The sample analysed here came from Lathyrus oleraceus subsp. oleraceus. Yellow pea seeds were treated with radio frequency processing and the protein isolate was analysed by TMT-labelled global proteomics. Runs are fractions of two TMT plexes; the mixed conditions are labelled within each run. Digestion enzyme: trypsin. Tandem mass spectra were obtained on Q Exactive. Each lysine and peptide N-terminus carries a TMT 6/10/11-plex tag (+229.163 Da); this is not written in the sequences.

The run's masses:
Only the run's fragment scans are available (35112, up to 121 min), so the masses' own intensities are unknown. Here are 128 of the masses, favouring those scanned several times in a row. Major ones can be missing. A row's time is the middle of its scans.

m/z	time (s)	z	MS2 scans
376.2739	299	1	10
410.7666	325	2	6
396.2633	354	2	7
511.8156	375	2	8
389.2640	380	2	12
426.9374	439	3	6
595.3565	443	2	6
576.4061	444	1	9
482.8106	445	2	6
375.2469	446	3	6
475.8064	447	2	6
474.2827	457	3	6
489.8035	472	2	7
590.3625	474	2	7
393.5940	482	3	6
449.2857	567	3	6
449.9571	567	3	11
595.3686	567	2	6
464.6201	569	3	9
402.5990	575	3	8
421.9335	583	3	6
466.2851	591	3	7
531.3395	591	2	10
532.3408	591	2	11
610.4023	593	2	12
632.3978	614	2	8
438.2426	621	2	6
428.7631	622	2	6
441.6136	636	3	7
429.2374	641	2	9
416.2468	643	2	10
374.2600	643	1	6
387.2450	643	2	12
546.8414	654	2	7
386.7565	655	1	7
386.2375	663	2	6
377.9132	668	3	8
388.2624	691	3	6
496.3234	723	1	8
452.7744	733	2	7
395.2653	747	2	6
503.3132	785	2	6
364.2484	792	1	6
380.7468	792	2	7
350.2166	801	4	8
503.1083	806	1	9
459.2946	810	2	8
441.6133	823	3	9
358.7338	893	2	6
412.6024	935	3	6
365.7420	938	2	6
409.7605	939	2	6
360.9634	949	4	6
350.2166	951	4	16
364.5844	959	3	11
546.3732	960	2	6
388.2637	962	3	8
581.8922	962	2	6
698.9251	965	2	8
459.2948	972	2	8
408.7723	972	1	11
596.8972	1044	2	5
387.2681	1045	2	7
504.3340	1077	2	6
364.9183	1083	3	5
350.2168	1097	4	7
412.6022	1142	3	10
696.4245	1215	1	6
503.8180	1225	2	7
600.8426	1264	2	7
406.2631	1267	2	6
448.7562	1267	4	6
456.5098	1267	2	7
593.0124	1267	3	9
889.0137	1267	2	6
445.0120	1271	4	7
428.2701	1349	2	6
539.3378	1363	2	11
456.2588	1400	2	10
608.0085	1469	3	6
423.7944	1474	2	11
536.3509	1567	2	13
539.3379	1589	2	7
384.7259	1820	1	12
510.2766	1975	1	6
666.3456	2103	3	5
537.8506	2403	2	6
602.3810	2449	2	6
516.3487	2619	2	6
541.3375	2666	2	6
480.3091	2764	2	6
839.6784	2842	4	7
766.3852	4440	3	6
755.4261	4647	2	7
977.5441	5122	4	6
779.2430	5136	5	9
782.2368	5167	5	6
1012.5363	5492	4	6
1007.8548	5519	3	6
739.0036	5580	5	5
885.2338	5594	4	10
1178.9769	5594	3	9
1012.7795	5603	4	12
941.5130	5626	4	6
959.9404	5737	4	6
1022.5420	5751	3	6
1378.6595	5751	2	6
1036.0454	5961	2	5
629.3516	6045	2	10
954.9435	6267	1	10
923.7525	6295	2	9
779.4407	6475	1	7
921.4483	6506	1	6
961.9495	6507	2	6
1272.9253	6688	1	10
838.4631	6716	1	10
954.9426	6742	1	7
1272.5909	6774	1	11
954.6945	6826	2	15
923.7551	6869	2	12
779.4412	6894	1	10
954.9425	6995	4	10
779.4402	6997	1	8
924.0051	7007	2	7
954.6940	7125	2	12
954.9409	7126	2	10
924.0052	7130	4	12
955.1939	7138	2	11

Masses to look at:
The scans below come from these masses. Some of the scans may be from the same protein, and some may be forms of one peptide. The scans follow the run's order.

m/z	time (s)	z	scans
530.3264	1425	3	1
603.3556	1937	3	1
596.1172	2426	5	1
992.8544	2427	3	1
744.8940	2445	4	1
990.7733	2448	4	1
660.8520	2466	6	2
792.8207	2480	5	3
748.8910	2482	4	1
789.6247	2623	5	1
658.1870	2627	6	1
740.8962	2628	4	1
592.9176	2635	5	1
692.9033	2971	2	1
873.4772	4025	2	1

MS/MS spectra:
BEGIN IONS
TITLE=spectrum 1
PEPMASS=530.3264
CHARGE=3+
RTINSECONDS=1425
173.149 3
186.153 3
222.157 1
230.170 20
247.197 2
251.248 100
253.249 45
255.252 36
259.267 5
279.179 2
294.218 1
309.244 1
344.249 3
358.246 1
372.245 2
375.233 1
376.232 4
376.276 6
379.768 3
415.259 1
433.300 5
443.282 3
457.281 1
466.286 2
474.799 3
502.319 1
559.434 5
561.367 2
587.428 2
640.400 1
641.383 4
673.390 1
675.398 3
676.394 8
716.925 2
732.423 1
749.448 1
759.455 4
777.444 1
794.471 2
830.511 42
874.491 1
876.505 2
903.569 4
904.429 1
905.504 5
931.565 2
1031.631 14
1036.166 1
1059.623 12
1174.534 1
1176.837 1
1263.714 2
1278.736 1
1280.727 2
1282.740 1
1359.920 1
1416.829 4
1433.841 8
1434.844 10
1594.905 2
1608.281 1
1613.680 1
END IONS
Assignments: {"230.170": "whole tag", "294.218": "b1 2+", "358.246": "b2 2+", "376.276": "y1", "433.300": "y2", "457.281": "b4-H2O 2+", "466.286": "b4 2+", "559.434": "a1", "587.428": "b1", "640.400": "y4-H2O", "641.383": "y4-NH3", "759.455": "y5", "830.511": "b3", "874.491": "y6", "903.569": "a4", "931.565": "b4", "1031.631": "a5", "1059.623": "b5"}
Interpretation: KQDTQPGK (almost certain, 99%)
Protein: NADPH-dependent aldehyde reductase 1 (KIW84_030484, A0A9D4XPH4)

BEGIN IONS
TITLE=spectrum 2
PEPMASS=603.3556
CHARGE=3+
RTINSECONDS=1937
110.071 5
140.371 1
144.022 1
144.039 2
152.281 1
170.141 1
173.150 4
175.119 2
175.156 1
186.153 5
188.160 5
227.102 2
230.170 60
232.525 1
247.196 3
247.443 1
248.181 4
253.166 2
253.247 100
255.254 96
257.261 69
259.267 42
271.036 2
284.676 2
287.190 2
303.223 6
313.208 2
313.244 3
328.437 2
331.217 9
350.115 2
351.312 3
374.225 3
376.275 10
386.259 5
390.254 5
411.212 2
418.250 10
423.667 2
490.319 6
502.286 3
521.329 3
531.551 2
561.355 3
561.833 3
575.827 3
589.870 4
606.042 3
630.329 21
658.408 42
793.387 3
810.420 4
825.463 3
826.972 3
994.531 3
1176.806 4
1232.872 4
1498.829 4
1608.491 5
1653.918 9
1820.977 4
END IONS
Assignments: {"230.170": "whole tag", "303.223": "a1", "331.217": "b1", "376.275": "y1", "390.254": "a2", "418.250": "b2", "490.319": "y2", "561.355": "y3", "575.827": "b6 2+", "589.870": "y6 2+", "630.329": "b4", "658.408": "y4", "793.387": "b5"}
Interpretation: TSPDYKPANK (almost certain, 99%)
Protein: NADPH-dependent aldehyde reductase 1 (KIW84_030484, A0A9D4XPH4)

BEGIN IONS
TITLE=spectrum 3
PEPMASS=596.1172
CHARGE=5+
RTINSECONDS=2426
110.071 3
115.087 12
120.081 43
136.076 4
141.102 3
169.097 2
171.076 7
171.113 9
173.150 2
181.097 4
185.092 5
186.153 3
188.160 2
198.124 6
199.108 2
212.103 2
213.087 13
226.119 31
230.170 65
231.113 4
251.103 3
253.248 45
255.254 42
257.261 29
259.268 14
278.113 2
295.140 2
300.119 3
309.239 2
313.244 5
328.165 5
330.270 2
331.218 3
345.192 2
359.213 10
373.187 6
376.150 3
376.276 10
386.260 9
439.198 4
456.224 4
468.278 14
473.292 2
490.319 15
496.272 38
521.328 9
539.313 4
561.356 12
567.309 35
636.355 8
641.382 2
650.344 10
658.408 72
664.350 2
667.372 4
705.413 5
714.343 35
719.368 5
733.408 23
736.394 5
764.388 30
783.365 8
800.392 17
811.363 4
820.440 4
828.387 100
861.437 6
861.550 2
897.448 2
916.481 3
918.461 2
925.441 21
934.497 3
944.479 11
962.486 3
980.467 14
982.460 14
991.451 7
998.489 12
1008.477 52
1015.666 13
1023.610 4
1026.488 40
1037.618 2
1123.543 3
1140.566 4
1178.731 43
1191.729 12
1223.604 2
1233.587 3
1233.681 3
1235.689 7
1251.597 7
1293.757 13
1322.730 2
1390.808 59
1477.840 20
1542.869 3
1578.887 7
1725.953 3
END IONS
Compared with scan 2, this peptide measures about 1168.50 Da heavier. Recurring here: that scan's y1, y2, y3 and y4.
Assignments: {"110.071": "imm H", "120.081": "imm F", "136.076": "imm Y", "141.102": "int PA-CO", "169.097": "int PA", "171.113": "int PT-CO", "181.097": "int PT-H2O", "185.092": "int SP", "198.124": "int PQ-CO", "199.108": "int PT", "212.103": "int NP", "213.087": "int PD", "226.119": "int PQ", "230.170": "whole tag", "300.119": "int SPD", "331.218": "a1", "359.213": "b1", "373.187": "int PQF", "376.150": "int PDY", "376.276": "y1", "468.278": "a2", "473.292": "y2-NH3", "490.319": "y2", "496.272": "b2", "521.328": "int YK", "539.313": "a3", "561.356": "y3", "567.309": "b3", "636.355": "int DYK", "641.382": "y4-NH3", "650.344": "b4-CH4SO", "658.408": "y4", "714.343": "b4", "733.408": "int PDYK", "764.388": "b5-CH4SO", "800.392": "a5", "811.363": "b5-NH3", "828.387": "b5", "861.437": "b6-CH4SO", "897.448": "a6", "925.441": "b6", "962.486": "b7-CH4SO", "998.489": "a7", "1008.477": "b7-H2O", "1015.666": "y5", "1026.488": "b7", "1123.543": "b8", "1178.731": "y6", "1223.604": "a9", "1233.587": "b9-H2O", "1251.597": "b9", "1293.757": "y7", "1390.808": "y8", "1477.840": "y9", "1578.887": "y10", "1725.953": "y11"}
Interpretation: EHAM(ox)NPTPQFTSPDYKPANK (almost certain, 99%)
Protein: NADPH-dependent aldehyde reductase 1 (KIW84_030484, A0A9D4XPH4)

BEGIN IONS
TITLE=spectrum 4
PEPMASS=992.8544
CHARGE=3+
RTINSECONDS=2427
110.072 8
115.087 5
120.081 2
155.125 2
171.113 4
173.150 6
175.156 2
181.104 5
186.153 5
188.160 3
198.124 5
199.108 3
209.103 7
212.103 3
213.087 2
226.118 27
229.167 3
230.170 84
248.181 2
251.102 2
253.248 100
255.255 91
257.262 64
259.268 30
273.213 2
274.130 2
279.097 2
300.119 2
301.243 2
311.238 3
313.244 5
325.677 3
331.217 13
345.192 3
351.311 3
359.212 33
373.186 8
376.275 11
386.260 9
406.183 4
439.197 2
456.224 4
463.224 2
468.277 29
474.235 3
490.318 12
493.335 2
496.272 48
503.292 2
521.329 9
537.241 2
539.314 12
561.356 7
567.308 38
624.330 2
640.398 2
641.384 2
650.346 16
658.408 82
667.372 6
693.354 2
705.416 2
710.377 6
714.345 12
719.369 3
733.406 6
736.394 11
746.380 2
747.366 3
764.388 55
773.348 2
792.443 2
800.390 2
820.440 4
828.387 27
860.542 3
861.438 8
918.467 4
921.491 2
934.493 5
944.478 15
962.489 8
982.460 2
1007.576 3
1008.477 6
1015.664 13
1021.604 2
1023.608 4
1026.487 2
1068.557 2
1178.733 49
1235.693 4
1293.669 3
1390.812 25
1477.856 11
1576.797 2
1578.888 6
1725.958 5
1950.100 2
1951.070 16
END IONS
Same neutral mass as scan 3, at another charge and at about the same time. The peaks in common include scan 3's y2, y3, y4, y5, y6, y8, y10 and y11.
Assignments: {"110.072": "imm H", "120.081": "imm F", "230.170": "whole tag", "300.119": "int SPD", "331.217": "a1", "359.212": "b1", "373.186": "int PQF", "376.275": "y1", "406.183": "b5-NH3 2+", "463.224": "b6 2+", "468.277": "a2", "474.235": "int TPQF", "490.318": "y2", "496.272": "b2", "539.314": "a3", "561.356": "y3", "567.308": "b3", "640.398": "y4-H2O", "641.384": "y4-NH3", "650.346": "b4-CH4SO", "658.408": "y4", "714.345": "b4", "733.406": "int PDYK", "764.388": "b5-CH4SO", "800.390": "a5", "828.387": "b5", "861.438": "b6-CH4SO", "962.489": "b7-CH4SO", "1008.477": "b7-H2O", "1015.664": "y5", "1026.487": "b7", "1178.733": "y6", "1390.812": "y8", "1578.888": "y10", "1725.958": "y11", "1951.070": "y13"}
Interpretation: EHAM(ox)NPTPQFTSPDYKPANK (almost certain, 99%)
Protein: NADPH-dependent aldehyde reductase 1 (KIW84_030484, A0A9D4XPH4)

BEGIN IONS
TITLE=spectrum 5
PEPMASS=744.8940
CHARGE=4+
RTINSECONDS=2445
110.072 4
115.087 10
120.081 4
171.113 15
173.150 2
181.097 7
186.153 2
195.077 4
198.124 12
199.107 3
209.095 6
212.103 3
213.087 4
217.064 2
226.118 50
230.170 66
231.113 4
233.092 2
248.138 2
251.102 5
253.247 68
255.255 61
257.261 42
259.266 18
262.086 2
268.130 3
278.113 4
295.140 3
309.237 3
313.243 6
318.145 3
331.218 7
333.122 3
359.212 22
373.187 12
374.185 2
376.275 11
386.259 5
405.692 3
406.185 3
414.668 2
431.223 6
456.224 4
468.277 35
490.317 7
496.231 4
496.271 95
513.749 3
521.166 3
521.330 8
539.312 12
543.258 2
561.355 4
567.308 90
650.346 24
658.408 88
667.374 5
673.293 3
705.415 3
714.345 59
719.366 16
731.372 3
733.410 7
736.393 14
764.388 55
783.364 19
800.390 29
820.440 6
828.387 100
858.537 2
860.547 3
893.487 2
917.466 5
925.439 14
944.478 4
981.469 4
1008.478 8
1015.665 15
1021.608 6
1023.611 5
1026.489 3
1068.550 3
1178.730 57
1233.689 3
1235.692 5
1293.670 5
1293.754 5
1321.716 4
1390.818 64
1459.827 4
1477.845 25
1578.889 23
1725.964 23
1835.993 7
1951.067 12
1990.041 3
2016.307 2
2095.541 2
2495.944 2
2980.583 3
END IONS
Same neutral mass as scan 3, in a different charge state and at about the same time. The peaks in common include scan 3's y4, y5, y6, y7, y8, y9, y10 and y11.
Assignments: {"110.072": "imm H", "120.081": "imm F", "171.113": "int PT-CO", "181.097": "int PT-H2O", "198.124": "int PQ-CO", "199.107": "int PT", "212.103": "int NP", "213.087": "int PD", "226.118": "int PQ", "230.170": "whole tag", "262.086": "int M(ox)N", "331.218": "a1", "333.122": "int AM(ox)N", "359.212": "b1", "373.187": "int PQF", "376.275": "y1", "405.692": "b5-H2O 2+", "406.185": "b5-NH3 2+", "468.277": "a2", "490.317": "y2", "496.271": "b2", "513.749": "b7 2+", "521.330": "int YK", "539.312": "a3", "561.355": "y3", "567.308": "b3", "650.346": "b4-CH4SO", "658.408": "y4", "714.345": "b4", "733.410": "int PDYK", "764.388": "b5-CH4SO", "800.390": "a5", "828.387": "b5", "925.439": "b6", "1008.478": "b7-H2O", "1015.665": "y5", "1026.489": "b7", "1178.730": "y6", "1293.754": "y7", "1390.818": "y8", "1459.827": "y9-H2O", "1477.845": "y9", "1578.889": "y10", "1725.964": "y11", "1835.993": "y12-H2O", "1951.067": "y13"}
Interpretation: EHAM(ox)NPTPQFTSPDYKPANK (almost certain, 99%)
Protein: NADPH-dependent aldehyde reductase 1 (KIW84_030484, A0A9D4XPH4)

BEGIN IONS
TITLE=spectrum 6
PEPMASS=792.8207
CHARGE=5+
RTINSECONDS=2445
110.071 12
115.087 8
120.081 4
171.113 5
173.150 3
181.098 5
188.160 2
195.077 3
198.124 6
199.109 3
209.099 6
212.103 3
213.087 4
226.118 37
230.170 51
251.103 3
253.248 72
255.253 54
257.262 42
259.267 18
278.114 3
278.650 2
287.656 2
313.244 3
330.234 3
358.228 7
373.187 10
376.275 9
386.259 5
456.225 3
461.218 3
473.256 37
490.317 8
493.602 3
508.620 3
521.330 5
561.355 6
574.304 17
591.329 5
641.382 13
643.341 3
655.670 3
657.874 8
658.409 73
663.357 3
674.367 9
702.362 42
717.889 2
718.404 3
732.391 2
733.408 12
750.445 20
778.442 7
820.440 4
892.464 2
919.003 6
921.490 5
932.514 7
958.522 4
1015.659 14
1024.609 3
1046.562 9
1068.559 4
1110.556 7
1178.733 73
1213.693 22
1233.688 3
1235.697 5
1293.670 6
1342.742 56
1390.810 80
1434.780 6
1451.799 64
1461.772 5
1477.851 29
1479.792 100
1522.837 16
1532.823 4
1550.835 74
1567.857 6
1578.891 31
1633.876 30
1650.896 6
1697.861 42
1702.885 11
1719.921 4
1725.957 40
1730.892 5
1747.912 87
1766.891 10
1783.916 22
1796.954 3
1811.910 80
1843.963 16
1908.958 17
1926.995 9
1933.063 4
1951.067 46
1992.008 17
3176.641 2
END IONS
Against scan 3, the neutral mass is about 983.52 Da heavier. Recurring here: scan 3's y3, y4, y5, y6, y8, y9, y10 and y11. Shifted by that mass: scan 3's b1 to 1342.742 (b8 here), b2 to 1479.792 (b9 here), b3 to 1550.835 (b10 here), b4 to 1697.861 (b11 here), b5 to 1811.910 (b12 here).
Assignments: {"110.071": "imm H", "120.081": "imm F", "171.113": "int PT-CO", "181.098": "int PT-H2O", "198.124": "int QP-CO", "199.109": "int PT", "212.103": "int NP", "213.087": "int PD", "226.118": "int QP", "230.170": "whole tag", "330.234": "a1", "358.228": "b1", "373.187": "int PQF", "376.275": "y1", "456.225": "b2-NH3", "473.256": "b2", "490.317": "y2", "521.330": "int YK", "561.355": "y3", "574.304": "b3", "641.382": "y4-NH3", "658.409": "y4", "663.357": "b8-NH3 2+", "674.367": "a4", "702.362": "b4", "733.408": "int PDYK", "778.442": "int PGKEH", "919.003": "y12-NH3 2+", "1015.659": "y5", "1178.733": "y6", "1213.693": "b7", "1342.742": "b8", "1390.810": "y8", "1451.799": "a9", "1461.772": "b9-H2O", "1477.851": "y9", "1479.792": "b9", "1522.837": "a10", "1532.823": "b10-H2O", "1550.835": "b10", "1578.891": "y10", "1633.876": "b11-CH4SO", "1697.861": "b11", "1725.957": "y11", "1747.912": "b12-CH4SO", "1783.916": "b26-H2O 2+", "1811.910": "b12", "1908.958": "b13", "1933.063": "y13-H2O", "1951.067": "y13", "1992.008": "b14-H2O"}
Interpretation: QDTQPGKEHAM(ox)NPTPQFTSPDYKPANK (almost certain, 99%)
Protein: NADPH-dependent aldehyde reductase 1 (KIW84_030484, A0A9D4XPH4)

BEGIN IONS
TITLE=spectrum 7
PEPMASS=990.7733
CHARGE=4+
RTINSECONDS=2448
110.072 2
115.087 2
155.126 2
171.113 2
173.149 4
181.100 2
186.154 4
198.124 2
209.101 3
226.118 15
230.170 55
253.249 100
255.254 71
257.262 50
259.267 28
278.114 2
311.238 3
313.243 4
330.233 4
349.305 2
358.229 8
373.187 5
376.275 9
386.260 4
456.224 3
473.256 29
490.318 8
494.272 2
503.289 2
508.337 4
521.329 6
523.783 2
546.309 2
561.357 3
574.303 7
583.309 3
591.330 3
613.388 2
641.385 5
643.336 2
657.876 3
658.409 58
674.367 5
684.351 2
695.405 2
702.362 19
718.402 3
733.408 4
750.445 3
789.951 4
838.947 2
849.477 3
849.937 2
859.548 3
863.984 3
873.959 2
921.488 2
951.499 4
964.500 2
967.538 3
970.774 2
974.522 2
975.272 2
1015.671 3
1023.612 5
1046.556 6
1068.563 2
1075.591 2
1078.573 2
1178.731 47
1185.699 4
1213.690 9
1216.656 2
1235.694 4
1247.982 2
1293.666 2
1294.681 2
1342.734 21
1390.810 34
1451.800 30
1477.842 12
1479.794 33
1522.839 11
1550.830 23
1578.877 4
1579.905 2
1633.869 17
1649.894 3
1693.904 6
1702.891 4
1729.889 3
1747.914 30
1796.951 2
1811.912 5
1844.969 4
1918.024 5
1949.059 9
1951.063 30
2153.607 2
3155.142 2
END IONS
Same neutral mass as scan 6, at another charge and at about the same time. Shared peaks include that scan's y3, y4, y5, y6, y8, y9, y10 and y13.
Assignments: {"110.072": "imm H", "198.124": "int QP-CO", "226.118": "int QP", "230.170": "whole tag", "330.233": "a1", "358.229": "b1", "373.187": "int PQF", "376.275": "y1", "456.224": "b2-NH3", "473.256": "b2", "490.318": "y2", "508.337": "y5 2+", "521.329": "int YK", "546.309": "a3", "561.357": "y3", "574.303": "b3", "641.385": "y4-NH3", "658.409": "y4", "674.367": "a4", "684.351": "b4-H2O", "695.405": "int KEHA", "702.362": "b4", "733.408": "int PDYK", "789.951": "y10 2+", "849.477": "int PGKEHA", "1015.671": "y5", "1178.731": "y6", "1185.699": "a7", "1213.690": "b7", "1342.734": "b8", "1390.810": "y8", "1451.800": "a9", "1477.842": "y9", "1479.794": "b9", "1522.839": "a10", "1550.830": "b10", "1578.877": "y10", "1633.869": "b11-CH4SO", "1693.904": "y24 2+", "1747.914": "b12-CH4SO", "1811.912": "b12", "1844.969": "b13-CH4SO", "1951.063": "y13"}
Interpretation: QDTQPGKEHAM(ox)NPTPQFTSPDYKPANK (almost certain, 99%)
Protein: NADPH-dependent aldehyde reductase 1 (KIW84_030484, A0A9D4XPH4)

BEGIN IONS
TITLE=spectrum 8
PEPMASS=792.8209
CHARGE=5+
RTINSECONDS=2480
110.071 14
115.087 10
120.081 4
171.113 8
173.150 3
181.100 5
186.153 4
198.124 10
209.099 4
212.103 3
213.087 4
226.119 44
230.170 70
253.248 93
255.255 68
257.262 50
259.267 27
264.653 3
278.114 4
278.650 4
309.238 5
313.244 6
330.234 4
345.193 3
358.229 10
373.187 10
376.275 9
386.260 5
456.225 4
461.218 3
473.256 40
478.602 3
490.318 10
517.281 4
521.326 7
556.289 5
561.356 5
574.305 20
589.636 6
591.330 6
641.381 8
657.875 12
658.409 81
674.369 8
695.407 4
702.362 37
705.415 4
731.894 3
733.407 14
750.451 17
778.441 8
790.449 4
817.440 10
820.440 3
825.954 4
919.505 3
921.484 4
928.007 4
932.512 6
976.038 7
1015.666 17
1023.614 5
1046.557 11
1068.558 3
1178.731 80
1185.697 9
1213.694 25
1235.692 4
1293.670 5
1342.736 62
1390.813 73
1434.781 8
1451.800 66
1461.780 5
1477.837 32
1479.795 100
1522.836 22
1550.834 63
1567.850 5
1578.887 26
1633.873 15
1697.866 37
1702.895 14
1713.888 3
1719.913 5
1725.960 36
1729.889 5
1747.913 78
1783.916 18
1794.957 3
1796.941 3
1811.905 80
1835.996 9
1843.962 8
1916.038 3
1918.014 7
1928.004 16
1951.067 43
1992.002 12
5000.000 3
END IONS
The same precursor as scan 6. The peaks in common include that scan's y4, y5, y6, y8, y9, y10, y11 and y13.
Assignments: {"110.071": "imm H", "120.081": "imm F", "198.124": "int QP-CO", "212.103": "int NP", "213.087": "int PD", "226.119": "int QP", "230.170": "whole tag", "330.234": "a1", "358.229": "b1", "373.187": "int PQF", "376.275": "y1", "456.225": "b2-NH3", "473.256": "b2", "490.318": "y2", "521.326": "int YK", "556.289": "b3-H2O", "561.356": "y3", "574.305": "b3", "641.381": "y4-NH3", "658.409": "y4", "674.369": "a4", "695.407": "int KEHA", "702.362": "b4", "731.894": "b9-NH3 2+", "733.407": "int PDYK", "778.441": "int PGKEH", "976.038": "y13 2+", "1015.666": "y5", "1178.731": "y6", "1185.697": "a7", "1213.694": "b7", "1342.736": "b8", "1390.813": "y8", "1451.800": "a9", "1461.780": "b9-H2O", "1477.837": "y9", "1479.795": "b9", "1522.836": "a10", "1550.834": "b10", "1578.887": "y10", "1633.873": "b11-CH4SO", "1697.866": "b11", "1725.960": "y11", "1747.913": "b12-CH4SO", "1783.916": "a12", "1811.905": "b12", "1835.996": "y12-H2O", "1951.067": "y13", "1992.002": "b14-H2O"}
Interpretation: QDTQPGKEHAM(ox)NPTPQFTSPDYKPANK (almost certain, 99%)
Protein: NADPH-dependent aldehyde reductase 1 (KIW84_030484, A0A9D4XPH4)

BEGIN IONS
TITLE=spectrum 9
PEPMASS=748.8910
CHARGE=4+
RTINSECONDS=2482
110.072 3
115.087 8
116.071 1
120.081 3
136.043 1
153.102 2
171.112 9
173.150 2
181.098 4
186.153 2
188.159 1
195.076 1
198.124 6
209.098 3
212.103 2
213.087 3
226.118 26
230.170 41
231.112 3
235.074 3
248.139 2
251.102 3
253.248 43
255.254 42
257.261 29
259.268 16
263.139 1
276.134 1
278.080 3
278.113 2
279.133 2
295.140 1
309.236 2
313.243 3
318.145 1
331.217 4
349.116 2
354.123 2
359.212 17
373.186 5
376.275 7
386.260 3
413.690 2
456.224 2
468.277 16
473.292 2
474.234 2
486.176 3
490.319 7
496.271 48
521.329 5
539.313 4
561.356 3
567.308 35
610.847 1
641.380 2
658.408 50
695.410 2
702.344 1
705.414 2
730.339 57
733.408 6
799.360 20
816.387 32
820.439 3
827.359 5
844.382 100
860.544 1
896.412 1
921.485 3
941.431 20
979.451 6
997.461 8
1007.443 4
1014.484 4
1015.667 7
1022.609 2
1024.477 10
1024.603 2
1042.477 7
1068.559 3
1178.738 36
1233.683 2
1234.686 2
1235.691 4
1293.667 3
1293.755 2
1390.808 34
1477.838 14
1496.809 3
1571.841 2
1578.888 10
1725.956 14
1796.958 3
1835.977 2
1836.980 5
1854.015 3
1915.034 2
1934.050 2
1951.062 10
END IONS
Against scan 3, this peptide measures about 15.99 Da heavier. Recurring here: that scan's y4, y5, y6, y7, y8, y9, y10 and y11. Moved by the same mass: scan 3's b4 to 730.339, b5 to 844.382, b6 to 941.431, b7 to 1042.477.
Assignments: {"110.072": "imm H", "120.081": "imm F", "198.124": "int PQ-CO", "212.103": "int NP", "213.087": "int PD", "226.118": "int PQ", "230.170": "whole tag", "235.074": "int AM(diox)", "248.139": "int QF-CO", "276.134": "int QF", "278.080": "int M(diox)N", "331.217": "a1", "349.116": "int AM(diox)N", "359.212": "b1", "373.186": "int PQF", "376.275": "y1", "413.690": "b5-H2O 2+", "468.277": "a2", "473.292": "y2-NH3", "474.234": "int TPQF", "486.176": "int HAM(diox)N", "490.319": "y2", "496.271": "b2", "521.329": "int YK", "539.313": "a3", "561.356": "y3", "567.308": "b3", "641.380": "y4-NH3", "658.408": "y4", "702.344": "a4", "730.339": "b4", "733.408": "int PDYK", "816.387": "a5", "827.359": "b5-NH3", "844.382": "b5", "941.431": "b6", "1014.484": "a7", "1015.667": "y5", "1024.477": "b7-H2O", "1042.477": "b7", "1178.738": "y6", "1293.755": "y7", "1390.808": "y8", "1477.838": "y9", "1578.888": "y10", "1725.956": "y11", "1836.980": "y12-NH3", "1854.015": "y12", "1934.050": "y13-NH3", "1951.062": "y13"}
Interpretation: EHAM(diox)NPTPQFTSPDYKPANK (highly likely, 90%)
Protein: NADPH-dependent aldehyde reductase 1 (KIW84_030484, A0A9D4XPH4)

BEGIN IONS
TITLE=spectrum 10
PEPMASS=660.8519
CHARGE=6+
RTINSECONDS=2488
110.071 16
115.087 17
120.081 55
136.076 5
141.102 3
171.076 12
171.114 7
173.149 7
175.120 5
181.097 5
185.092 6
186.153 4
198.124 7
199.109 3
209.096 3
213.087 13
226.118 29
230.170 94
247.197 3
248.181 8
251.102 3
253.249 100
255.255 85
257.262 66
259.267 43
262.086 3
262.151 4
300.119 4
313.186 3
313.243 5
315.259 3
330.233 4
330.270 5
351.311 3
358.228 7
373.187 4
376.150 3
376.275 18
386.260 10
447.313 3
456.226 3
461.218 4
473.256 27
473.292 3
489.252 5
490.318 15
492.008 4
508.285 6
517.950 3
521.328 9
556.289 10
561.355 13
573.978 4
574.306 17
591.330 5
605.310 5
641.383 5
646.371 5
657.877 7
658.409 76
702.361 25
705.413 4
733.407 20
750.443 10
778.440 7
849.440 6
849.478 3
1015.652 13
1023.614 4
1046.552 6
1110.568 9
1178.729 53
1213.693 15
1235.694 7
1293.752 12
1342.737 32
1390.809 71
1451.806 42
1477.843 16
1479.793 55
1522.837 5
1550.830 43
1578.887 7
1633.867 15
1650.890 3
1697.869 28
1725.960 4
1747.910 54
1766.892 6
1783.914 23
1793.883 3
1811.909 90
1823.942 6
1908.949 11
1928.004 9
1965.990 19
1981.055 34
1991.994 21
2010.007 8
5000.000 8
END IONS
The same neutral mass as scan 8, at another charge and at about the same time. Shared peaks include that scan's y2, y3, y4, y6, y8, y9, y10 and y11.
Assignments: {"110.071": "imm H", "120.081": "imm F", "136.076": "imm Y", "171.114": "int PT-CO", "181.097": "int PT-H2O", "185.092": "int SP", "198.124": "int QP-CO", "199.109": "int PT", "213.087": "int PD", "226.118": "int QP", "230.170": "whole tag", "262.086": "int M(ox)N", "300.119": "int SPD", "330.233": "a1", "358.228": "b1", "373.187": "int PQF", "376.150": "int PDY", "376.275": "y1", "456.226": "b2-NH3", "473.256": "b2", "473.292": "y2-NH3", "490.318": "y2", "521.328": "int YK", "556.289": "b3-H2O", "561.355": "y3", "574.306": "b3", "641.383": "y4-NH3", "658.409": "y4", "702.361": "b4", "733.407": "int PDYK", "778.440": "int PGKEH", "849.440": "b11 2+", "849.478": "int PGKEHA", "1178.729": "y6", "1213.693": "b7", "1293.752": "y7", "1342.737": "b8", "1390.809": "y8", "1451.806": "a9", "1477.843": "y9", "1479.793": "b9", "1522.837": "a10", "1550.830": "b10", "1578.887": "y10", "1633.867": "b11-CH4SO", "1697.869": "b11", "1725.960": "y11", "1747.910": "b12-CH4SO", "1783.914": "b26-H2O 2+", "1793.883": "b12-H2O", "1811.909": "b12", "1908.949": "b13", "1991.994": "b14-H2O", "2010.007": "b14"}
Interpretation: QDTQPGKEHAM(ox)NPTPQFTSPDYKPANK (almost certain, 99%)
Protein: NADPH-dependent aldehyde reductase 1 (KIW84_030484, A0A9D4XPH4)

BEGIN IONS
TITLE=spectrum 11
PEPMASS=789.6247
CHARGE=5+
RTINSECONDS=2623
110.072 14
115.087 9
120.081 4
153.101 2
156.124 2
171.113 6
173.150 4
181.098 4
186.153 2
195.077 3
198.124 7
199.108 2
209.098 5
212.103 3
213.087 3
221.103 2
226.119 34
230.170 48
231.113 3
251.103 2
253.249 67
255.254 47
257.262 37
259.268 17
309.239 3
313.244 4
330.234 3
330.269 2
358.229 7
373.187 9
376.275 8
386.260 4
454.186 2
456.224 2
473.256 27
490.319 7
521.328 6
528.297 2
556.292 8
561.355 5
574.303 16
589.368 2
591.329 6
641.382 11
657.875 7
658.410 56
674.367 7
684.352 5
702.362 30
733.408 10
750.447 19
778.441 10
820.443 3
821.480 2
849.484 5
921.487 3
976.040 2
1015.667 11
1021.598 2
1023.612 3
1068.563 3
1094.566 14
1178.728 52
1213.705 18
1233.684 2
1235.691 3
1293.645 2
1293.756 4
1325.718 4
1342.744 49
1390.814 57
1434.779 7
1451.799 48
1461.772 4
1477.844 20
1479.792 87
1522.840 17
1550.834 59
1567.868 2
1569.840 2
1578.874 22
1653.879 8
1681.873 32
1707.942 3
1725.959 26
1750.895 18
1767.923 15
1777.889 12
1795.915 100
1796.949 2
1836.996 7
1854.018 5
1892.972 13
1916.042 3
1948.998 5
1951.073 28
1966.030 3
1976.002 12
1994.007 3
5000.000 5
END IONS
Compared with scan 7, the neutral mass is about 15.98 Da lighter. The peaks in common include scan 7's y2, y3, y4, y5, y6, y8, y9 and y13. Moved by the same mass: scan 7's b12 to 1795.915.
Assignments: {"110.072": "imm H", "120.081": "imm F", "171.113": "int PT-CO", "181.098": "int PT-H2O", "198.124": "int QP-CO", "199.108": "int PT", "212.103": "int NP", "213.087": "int PD", "226.119": "int QP", "230.170": "whole tag", "330.234": "a1", "358.229": "b1", "373.187": "int PQF", "376.275": "y1", "454.186": "int HAMN", "473.256": "b2", "490.319": "y2", "521.328": "int YK", "556.292": "b3-H2O", "561.355": "y3", "574.303": "b3", "641.382": "y4-NH3", "658.410": "y4", "674.367": "a4", "684.352": "b4-H2O", "702.362": "b4", "733.408": "int PDYK", "778.441": "int PGKEH", "849.484": "int PGKEHA", "976.040": "y13 2+", "1015.667": "y5", "1178.728": "y6", "1213.705": "b7", "1293.756": "y7", "1325.718": "b8-NH3", "1342.744": "b8", "1390.814": "y8", "1451.799": "a9", "1477.844": "y9", "1479.792": "b9", "1522.840": "a10", "1550.834": "b10", "1653.879": "a11", "1681.873": "b11", "1707.942": "y11-H2O", "1725.959": "y11", "1767.923": "a12", "1795.915": "b12", "1836.996": "y12-NH3", "1854.018": "y12", "1892.972": "b13", "1951.073": "y13", "1966.030": "a14", "1976.002": "b14-H2O", "1994.007": "b14"}
Interpretation: QDTQPGKEHAMNPTPQFTSPDYKPANK (almost certain, 99%)
Protein: NADPH-dependent aldehyde reductase 1 (KIW84_030484, A0A9D4XPH4)

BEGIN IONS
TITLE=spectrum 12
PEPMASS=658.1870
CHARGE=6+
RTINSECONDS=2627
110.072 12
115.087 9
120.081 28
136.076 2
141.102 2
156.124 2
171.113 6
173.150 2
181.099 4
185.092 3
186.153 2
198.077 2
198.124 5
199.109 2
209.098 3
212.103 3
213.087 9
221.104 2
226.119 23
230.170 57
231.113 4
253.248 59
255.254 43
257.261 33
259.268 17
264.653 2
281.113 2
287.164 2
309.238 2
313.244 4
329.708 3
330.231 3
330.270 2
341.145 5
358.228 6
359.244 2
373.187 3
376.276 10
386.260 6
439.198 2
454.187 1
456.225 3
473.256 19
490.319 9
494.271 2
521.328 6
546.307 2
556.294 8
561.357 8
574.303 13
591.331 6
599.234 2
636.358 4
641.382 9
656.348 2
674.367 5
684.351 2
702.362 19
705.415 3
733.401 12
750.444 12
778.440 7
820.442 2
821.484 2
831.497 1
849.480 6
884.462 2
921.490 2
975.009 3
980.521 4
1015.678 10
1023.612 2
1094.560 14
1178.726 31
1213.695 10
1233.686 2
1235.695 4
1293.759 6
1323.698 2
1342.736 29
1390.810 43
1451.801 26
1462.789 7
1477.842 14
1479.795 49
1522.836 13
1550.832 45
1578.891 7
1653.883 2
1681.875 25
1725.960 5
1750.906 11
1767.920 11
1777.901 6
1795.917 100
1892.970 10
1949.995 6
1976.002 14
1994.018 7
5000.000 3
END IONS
The same neutral mass as scan 11, at another charge and at about the same time. Recurring here: that scan's y1, y2, y3, y6, y7, y8, y9 and y11.
Assignments: {"110.072": "imm H", "120.081": "imm F", "136.076": "imm Y", "171.113": "int PT-CO", "181.099": "int PT-H2O", "185.092": "int SP", "198.124": "int QP-CO", "199.109": "int PT", "212.103": "int NP", "213.087": "int PD", "226.119": "int QP", "230.170": "whole tag", "329.708": "y4 2+", "330.231": "a1", "358.228": "b1", "373.187": "int PQF", "376.276": "y1", "454.187": "int HAMN", "456.225": "b2-NH3", "473.256": "b2", "490.319": "y2", "521.328": "int YK", "546.307": "a3", "556.294": "b3-H2O", "561.357": "y3", "574.303": "b3", "636.358": "int DYK", "641.382": "y4-NH3", "674.367": "a4", "684.351": "b4-H2O", "702.362": "b4", "778.440": "int PGKEH", "849.480": "int PGKEHA", "1178.726": "y6", "1213.695": "b7", "1293.759": "y7", "1342.736": "b8", "1390.810": "y8", "1451.801": "a9", "1477.842": "y9", "1479.795": "b9", "1522.836": "a10", "1550.832": "b10", "1578.891": "y10", "1653.883": "a11", "1681.875": "b11", "1725.960": "y11", "1767.920": "a12", "1777.901": "b12-H2O", "1795.917": "b12", "1892.970": "b13", "1976.002": "b14-H2O", "1994.018": "b14"}
Interpretation: QDTQPGKEHAMNPTPQFTSPDYKPANK (almost certain, 99%)
Protein: NADPH-dependent aldehyde reductase 1 (KIW84_030484, A0A9D4XPH4)

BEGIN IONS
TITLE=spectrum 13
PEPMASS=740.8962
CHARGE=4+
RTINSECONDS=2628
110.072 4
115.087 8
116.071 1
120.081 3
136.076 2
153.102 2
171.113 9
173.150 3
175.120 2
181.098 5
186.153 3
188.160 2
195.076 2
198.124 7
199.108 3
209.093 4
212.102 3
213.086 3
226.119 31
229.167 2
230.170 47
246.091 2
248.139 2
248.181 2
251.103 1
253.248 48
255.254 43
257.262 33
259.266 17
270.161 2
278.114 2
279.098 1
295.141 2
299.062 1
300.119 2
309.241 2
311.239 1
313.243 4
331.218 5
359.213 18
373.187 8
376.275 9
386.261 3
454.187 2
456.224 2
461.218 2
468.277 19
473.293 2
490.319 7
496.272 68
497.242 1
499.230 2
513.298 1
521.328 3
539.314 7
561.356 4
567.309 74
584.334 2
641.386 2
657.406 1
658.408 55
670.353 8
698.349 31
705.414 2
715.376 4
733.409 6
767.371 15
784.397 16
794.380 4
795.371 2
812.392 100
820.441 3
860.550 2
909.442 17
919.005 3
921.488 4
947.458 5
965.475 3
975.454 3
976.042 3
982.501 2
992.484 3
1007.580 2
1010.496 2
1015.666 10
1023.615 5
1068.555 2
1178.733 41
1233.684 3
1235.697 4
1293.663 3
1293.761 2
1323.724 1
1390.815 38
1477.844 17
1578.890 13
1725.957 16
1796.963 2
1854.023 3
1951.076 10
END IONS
Relative to scan 4, the neutral mass is about 15.99 Da lighter. Shared peaks include that scan's y3, y4, y5, y6, y8, y10, y11 and y13. Shifted by that mass: scan 4's b4 to 698.349, b5 to 812.392, b7 to 1010.496.
Assignments: {"110.072": "imm H", "120.081": "imm F", "136.076": "imm Y", "171.113": "int PT-CO", "181.098": "int PT-H2O", "198.124": "int PQ-CO", "199.108": "int PT", "212.102": "int NP", "213.086": "int PD", "226.119": "int PQ", "230.170": "whole tag", "246.091": "int MN", "251.103": "int DY-CO", "279.098": "int DY", "300.119": "int SPD", "331.218": "a1", "359.213": "b1", "373.187": "int PQF", "376.275": "y1", "454.187": "int HAMN", "468.277": "a2", "473.293": "y2-NH3", "490.319": "y2", "496.272": "b2", "497.242": "b7-NH3 2+", "521.328": "int YK", "539.314": "a3", "561.356": "y3", "567.309": "b3", "641.386": "y4-NH3", "658.408": "y4", "670.353": "a4", "698.349": "b4", "733.409": "int PDYK", "784.397": "a5", "794.380": "b5-H2O", "795.371": "b5-NH3", "812.392": "b5", "909.442": "b6", "919.005": "y12-NH3 2+", "976.042": "y13 2+", "982.501": "a7", "992.484": "b7-H2O", "1010.496": "b7", "1015.666": "y5", "1178.733": "y6", "1293.761": "y7", "1390.815": "y8", "1477.844": "y9", "1578.890": "y10", "1725.957": "y11", "1854.023": "y12", "1951.076": "y13"}
Interpretation: EHAMNPTPQFTSPDYKPANK (almost certain, 99%)
Protein: NADPH-dependent aldehyde reductase 1 (KIW84_030484, A0A9D4XPH4)

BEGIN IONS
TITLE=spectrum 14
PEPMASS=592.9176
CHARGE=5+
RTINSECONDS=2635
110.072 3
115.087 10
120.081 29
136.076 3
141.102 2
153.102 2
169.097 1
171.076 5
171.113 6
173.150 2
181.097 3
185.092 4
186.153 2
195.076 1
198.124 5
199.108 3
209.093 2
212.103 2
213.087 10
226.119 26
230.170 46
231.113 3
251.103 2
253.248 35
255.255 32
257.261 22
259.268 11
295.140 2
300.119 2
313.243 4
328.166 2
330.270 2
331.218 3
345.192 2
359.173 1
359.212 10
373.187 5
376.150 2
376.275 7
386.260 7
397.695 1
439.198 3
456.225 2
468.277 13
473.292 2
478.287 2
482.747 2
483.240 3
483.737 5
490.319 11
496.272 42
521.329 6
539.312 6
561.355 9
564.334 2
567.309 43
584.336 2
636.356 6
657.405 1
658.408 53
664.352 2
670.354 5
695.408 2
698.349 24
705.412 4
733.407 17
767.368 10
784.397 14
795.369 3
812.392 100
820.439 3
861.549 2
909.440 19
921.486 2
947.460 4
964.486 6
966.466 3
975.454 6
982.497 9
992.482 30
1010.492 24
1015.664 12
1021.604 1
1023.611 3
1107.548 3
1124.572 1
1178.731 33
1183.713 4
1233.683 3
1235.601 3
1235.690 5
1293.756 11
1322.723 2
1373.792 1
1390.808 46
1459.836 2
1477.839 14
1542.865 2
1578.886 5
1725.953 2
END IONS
The same neutral mass as scan 13, in a different charge state and at about the same time. Shared peaks include scan 13's y4, y5, y6, y7, y8, y9, y10 and y11.
Assignments: {"110.072": "imm H", "120.081": "imm F", "136.076": "imm Y", "141.102": "int PA-CO", "169.097": "int PA", "171.113": "int PT-CO", "181.097": "int PT-H2O", "185.092": "int SP", "198.124": "int PQ-CO", "199.108": "int PT", "212.103": "int NP", "213.087": "int PD", "226.119": "int PQ", "230.170": "whole tag", "300.119": "int SPD", "331.218": "a1", "359.212": "b1", "373.187": "int PQF", "376.150": "int PDY", "376.275": "y1", "397.695": "b5-H2O 2+", "468.277": "a2", "473.292": "y2-NH3", "490.319": "y2", "496.272": "b2", "521.329": "int YK", "539.312": "a3", "561.355": "y3", "567.309": "b3", "636.356": "int DYK", "658.408": "y4", "670.354": "a4", "698.349": "b4", "733.407": "int PDYK", "784.397": "a5", "795.369": "b5-NH3", "812.392": "b5", "909.440": "b6", "982.497": "a7", "992.482": "b7-H2O", "1010.492": "b7", "1015.664": "y5", "1107.548": "b8", "1178.731": "y6", "1235.601": "b9", "1293.756": "y7", "1373.792": "y8-NH3", "1390.808": "y8", "1459.836": "y9-H2O", "1477.839": "y9", "1578.886": "y10", "1725.953": "y11"}
Interpretation: EHAMNPTPQFTSPDYKPANK (almost certain, 99%)
Protein: NADPH-dependent aldehyde reductase 1 (KIW84_030484, A0A9D4XPH4)

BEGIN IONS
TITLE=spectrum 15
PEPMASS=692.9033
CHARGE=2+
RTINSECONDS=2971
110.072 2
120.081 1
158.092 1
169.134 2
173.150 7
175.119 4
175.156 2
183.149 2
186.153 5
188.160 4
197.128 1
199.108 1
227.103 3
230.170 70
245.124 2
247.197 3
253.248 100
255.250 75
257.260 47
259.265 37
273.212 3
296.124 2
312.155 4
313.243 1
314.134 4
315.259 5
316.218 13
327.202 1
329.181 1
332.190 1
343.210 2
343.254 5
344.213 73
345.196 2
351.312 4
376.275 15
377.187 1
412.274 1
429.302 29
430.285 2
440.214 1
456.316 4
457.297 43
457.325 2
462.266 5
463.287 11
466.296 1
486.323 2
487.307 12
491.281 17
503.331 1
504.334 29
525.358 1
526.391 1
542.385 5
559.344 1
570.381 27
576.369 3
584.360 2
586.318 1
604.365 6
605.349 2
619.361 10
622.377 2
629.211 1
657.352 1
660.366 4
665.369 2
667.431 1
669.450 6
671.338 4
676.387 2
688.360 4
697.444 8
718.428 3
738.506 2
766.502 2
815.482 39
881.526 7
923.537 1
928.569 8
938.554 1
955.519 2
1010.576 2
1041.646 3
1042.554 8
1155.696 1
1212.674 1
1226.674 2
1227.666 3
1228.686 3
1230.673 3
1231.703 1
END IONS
Assignments: {"158.092": "y1-NH3", "175.119": "y1", "230.170": "whole tag", "245.124": "y2-NH3", "315.259": "a1", "343.254": "b1", "412.274": "b2-H2O", "430.285": "b2", "462.266": "y4", "487.307": "b3", "584.360": "b4", "669.450": "a5", "671.338": "y6-NH3", "688.360": "y6", "697.444": "b5", "923.537": "b7", "955.519": "y9", "1010.576": "b8", "1042.554": "y10"}
Interpretation: ISGPIPESISR (highly likely, 90%)
Protein: Leucine-rich repeat-containing N-terminal plant-type domain-containing protein (KIW84_057927, A0A9D4X4H5)
Probably mixed in: NILPVDQK (2+), giving y1 376.275, b2 457.297, y2 504.334, b3 570.381, y3 619.361, b4 667.431, y4 718.428, b5 766.502, y5 815.482, b6 881.526, y6 928.569, y7 1041.646

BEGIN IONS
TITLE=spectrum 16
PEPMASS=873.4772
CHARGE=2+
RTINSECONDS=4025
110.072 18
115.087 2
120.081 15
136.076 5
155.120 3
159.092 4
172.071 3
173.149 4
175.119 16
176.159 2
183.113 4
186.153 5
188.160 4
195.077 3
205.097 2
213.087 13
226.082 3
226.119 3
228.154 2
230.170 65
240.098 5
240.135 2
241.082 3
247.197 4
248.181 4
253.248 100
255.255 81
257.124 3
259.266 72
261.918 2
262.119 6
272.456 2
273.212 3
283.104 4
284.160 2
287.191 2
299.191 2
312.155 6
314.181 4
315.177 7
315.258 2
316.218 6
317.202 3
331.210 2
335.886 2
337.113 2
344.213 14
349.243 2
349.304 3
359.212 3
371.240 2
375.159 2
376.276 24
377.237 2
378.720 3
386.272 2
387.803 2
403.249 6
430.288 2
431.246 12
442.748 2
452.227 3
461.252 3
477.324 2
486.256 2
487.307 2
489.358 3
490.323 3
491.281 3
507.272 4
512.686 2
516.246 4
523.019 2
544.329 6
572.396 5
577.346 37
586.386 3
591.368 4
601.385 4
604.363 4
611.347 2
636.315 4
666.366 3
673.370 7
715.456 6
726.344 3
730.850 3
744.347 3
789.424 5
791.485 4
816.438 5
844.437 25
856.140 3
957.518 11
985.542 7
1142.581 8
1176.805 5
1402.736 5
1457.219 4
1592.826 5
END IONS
Assignments: {"120.081": "imm F", "175.119": "y1", "230.170": "whole tag", "312.155": "int PDV", "314.181": "y3-NH3", "316.218": "a1", "331.210": "y3", "344.213": "b1", "403.249": "a2", "431.246": "b2", "461.252": "y4-NH3", "516.246": "int PDVFG", "544.329": "b3", "577.346": "y5", "673.370": "b4", "789.424": "y7", "816.438": "a6", "844.437": "b6", "957.518": "b7", "1402.736": "y13"}
Interpretation: NSLEGNIPDVFGVR (almost certain, 99%)
Protein: Leucine-rich repeat-containing N-terminal plant-type domain-containing protein (KIW84_057927, A0A9D4X4H5)

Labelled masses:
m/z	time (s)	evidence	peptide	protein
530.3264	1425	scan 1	KQDTQPGK	NADPH-dependent aldehyde reductase 1 (A0A9D4XPH4)
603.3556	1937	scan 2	TSPDYKPANK	NADPH-dependent aldehyde reductase 1 (A0A9D4XPH4)
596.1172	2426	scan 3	EHAM(ox)NPTPQFTSPDYKPANK	NADPH-dependent aldehyde reductase 1 (A0A9D4XPH4)
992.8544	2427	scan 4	EHAM(ox)NPTPQFTSPDYKPANK	NADPH-dependent aldehyde reductase 1 (A0A9D4XPH4)
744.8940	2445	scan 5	EHAM(ox)NPTPQFTSPDYKPANK	NADPH-dependent aldehyde reductase 1 (A0A9D4XPH4)
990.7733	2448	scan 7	QDTQPGKEHAM(ox)NPTPQFTSPDYKPANK	NADPH-dependent aldehyde reductase 1 (A0A9D4XPH4)
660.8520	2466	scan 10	QDTQPGKEHAM(ox)NPTPQFTSPDYKPANK	NADPH-dependent aldehyde reductase 1 (A0A9D4XPH4)
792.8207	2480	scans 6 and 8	QDTQPGKEHAM(ox)NPTPQFTSPDYKPANK	NADPH-dependent aldehyde reductase 1 (A0A9D4XPH4)
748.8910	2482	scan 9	EHAM(diox)NPTPQFTSPDYKPANK	NADPH-dependent aldehyde reductase 1 (A0A9D4XPH4)
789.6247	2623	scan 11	QDTQPGKEHAMNPTPQFTSPDYKPANK	NADPH-dependent aldehyde reductase 1 (A0A9D4XPH4)
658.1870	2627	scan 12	QDTQPGKEHAMNPTPQFTSPDYKPANK	NADPH-dependent aldehyde reductase 1 (A0A9D4XPH4)
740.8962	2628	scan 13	EHAMNPTPQFTSPDYKPANK	NADPH-dependent aldehyde reductase 1 (A0A9D4XPH4)
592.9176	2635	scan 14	EHAMNPTPQFTSPDYKPANK	NADPH-dependent aldehyde reductase 1 (A0A9D4XPH4)
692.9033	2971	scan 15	ISGPIPESISR	Leucine-rich repeat-containing N-terminal plant-type domain-containing protein (A0A9D4X4H5)
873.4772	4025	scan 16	NSLEGNIPDVFGVR	Leucine-rich repeat-containing N-terminal plant-type domain-containing protein (A0A9D4X4H5)

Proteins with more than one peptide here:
- Scans 1, 2, 3, 4, 5, 6, 7, 8, 9, 10, 11, 12, 13 and 14: 4 peptides of NADPH-dependent aldehyde reductase 1 (KIW84_030484, A0A9D4XPH4). These scans cover residues 12-39 of its 293 residues.
- Scans 15 and 16: 2 peptides of Leucine-rich repeat-containing N-terminal plant-type domain-containing protein (KIW84_057927, A0A9D4X4H5). These scans cover residues 219-229 and 288-301 of its 372 residues.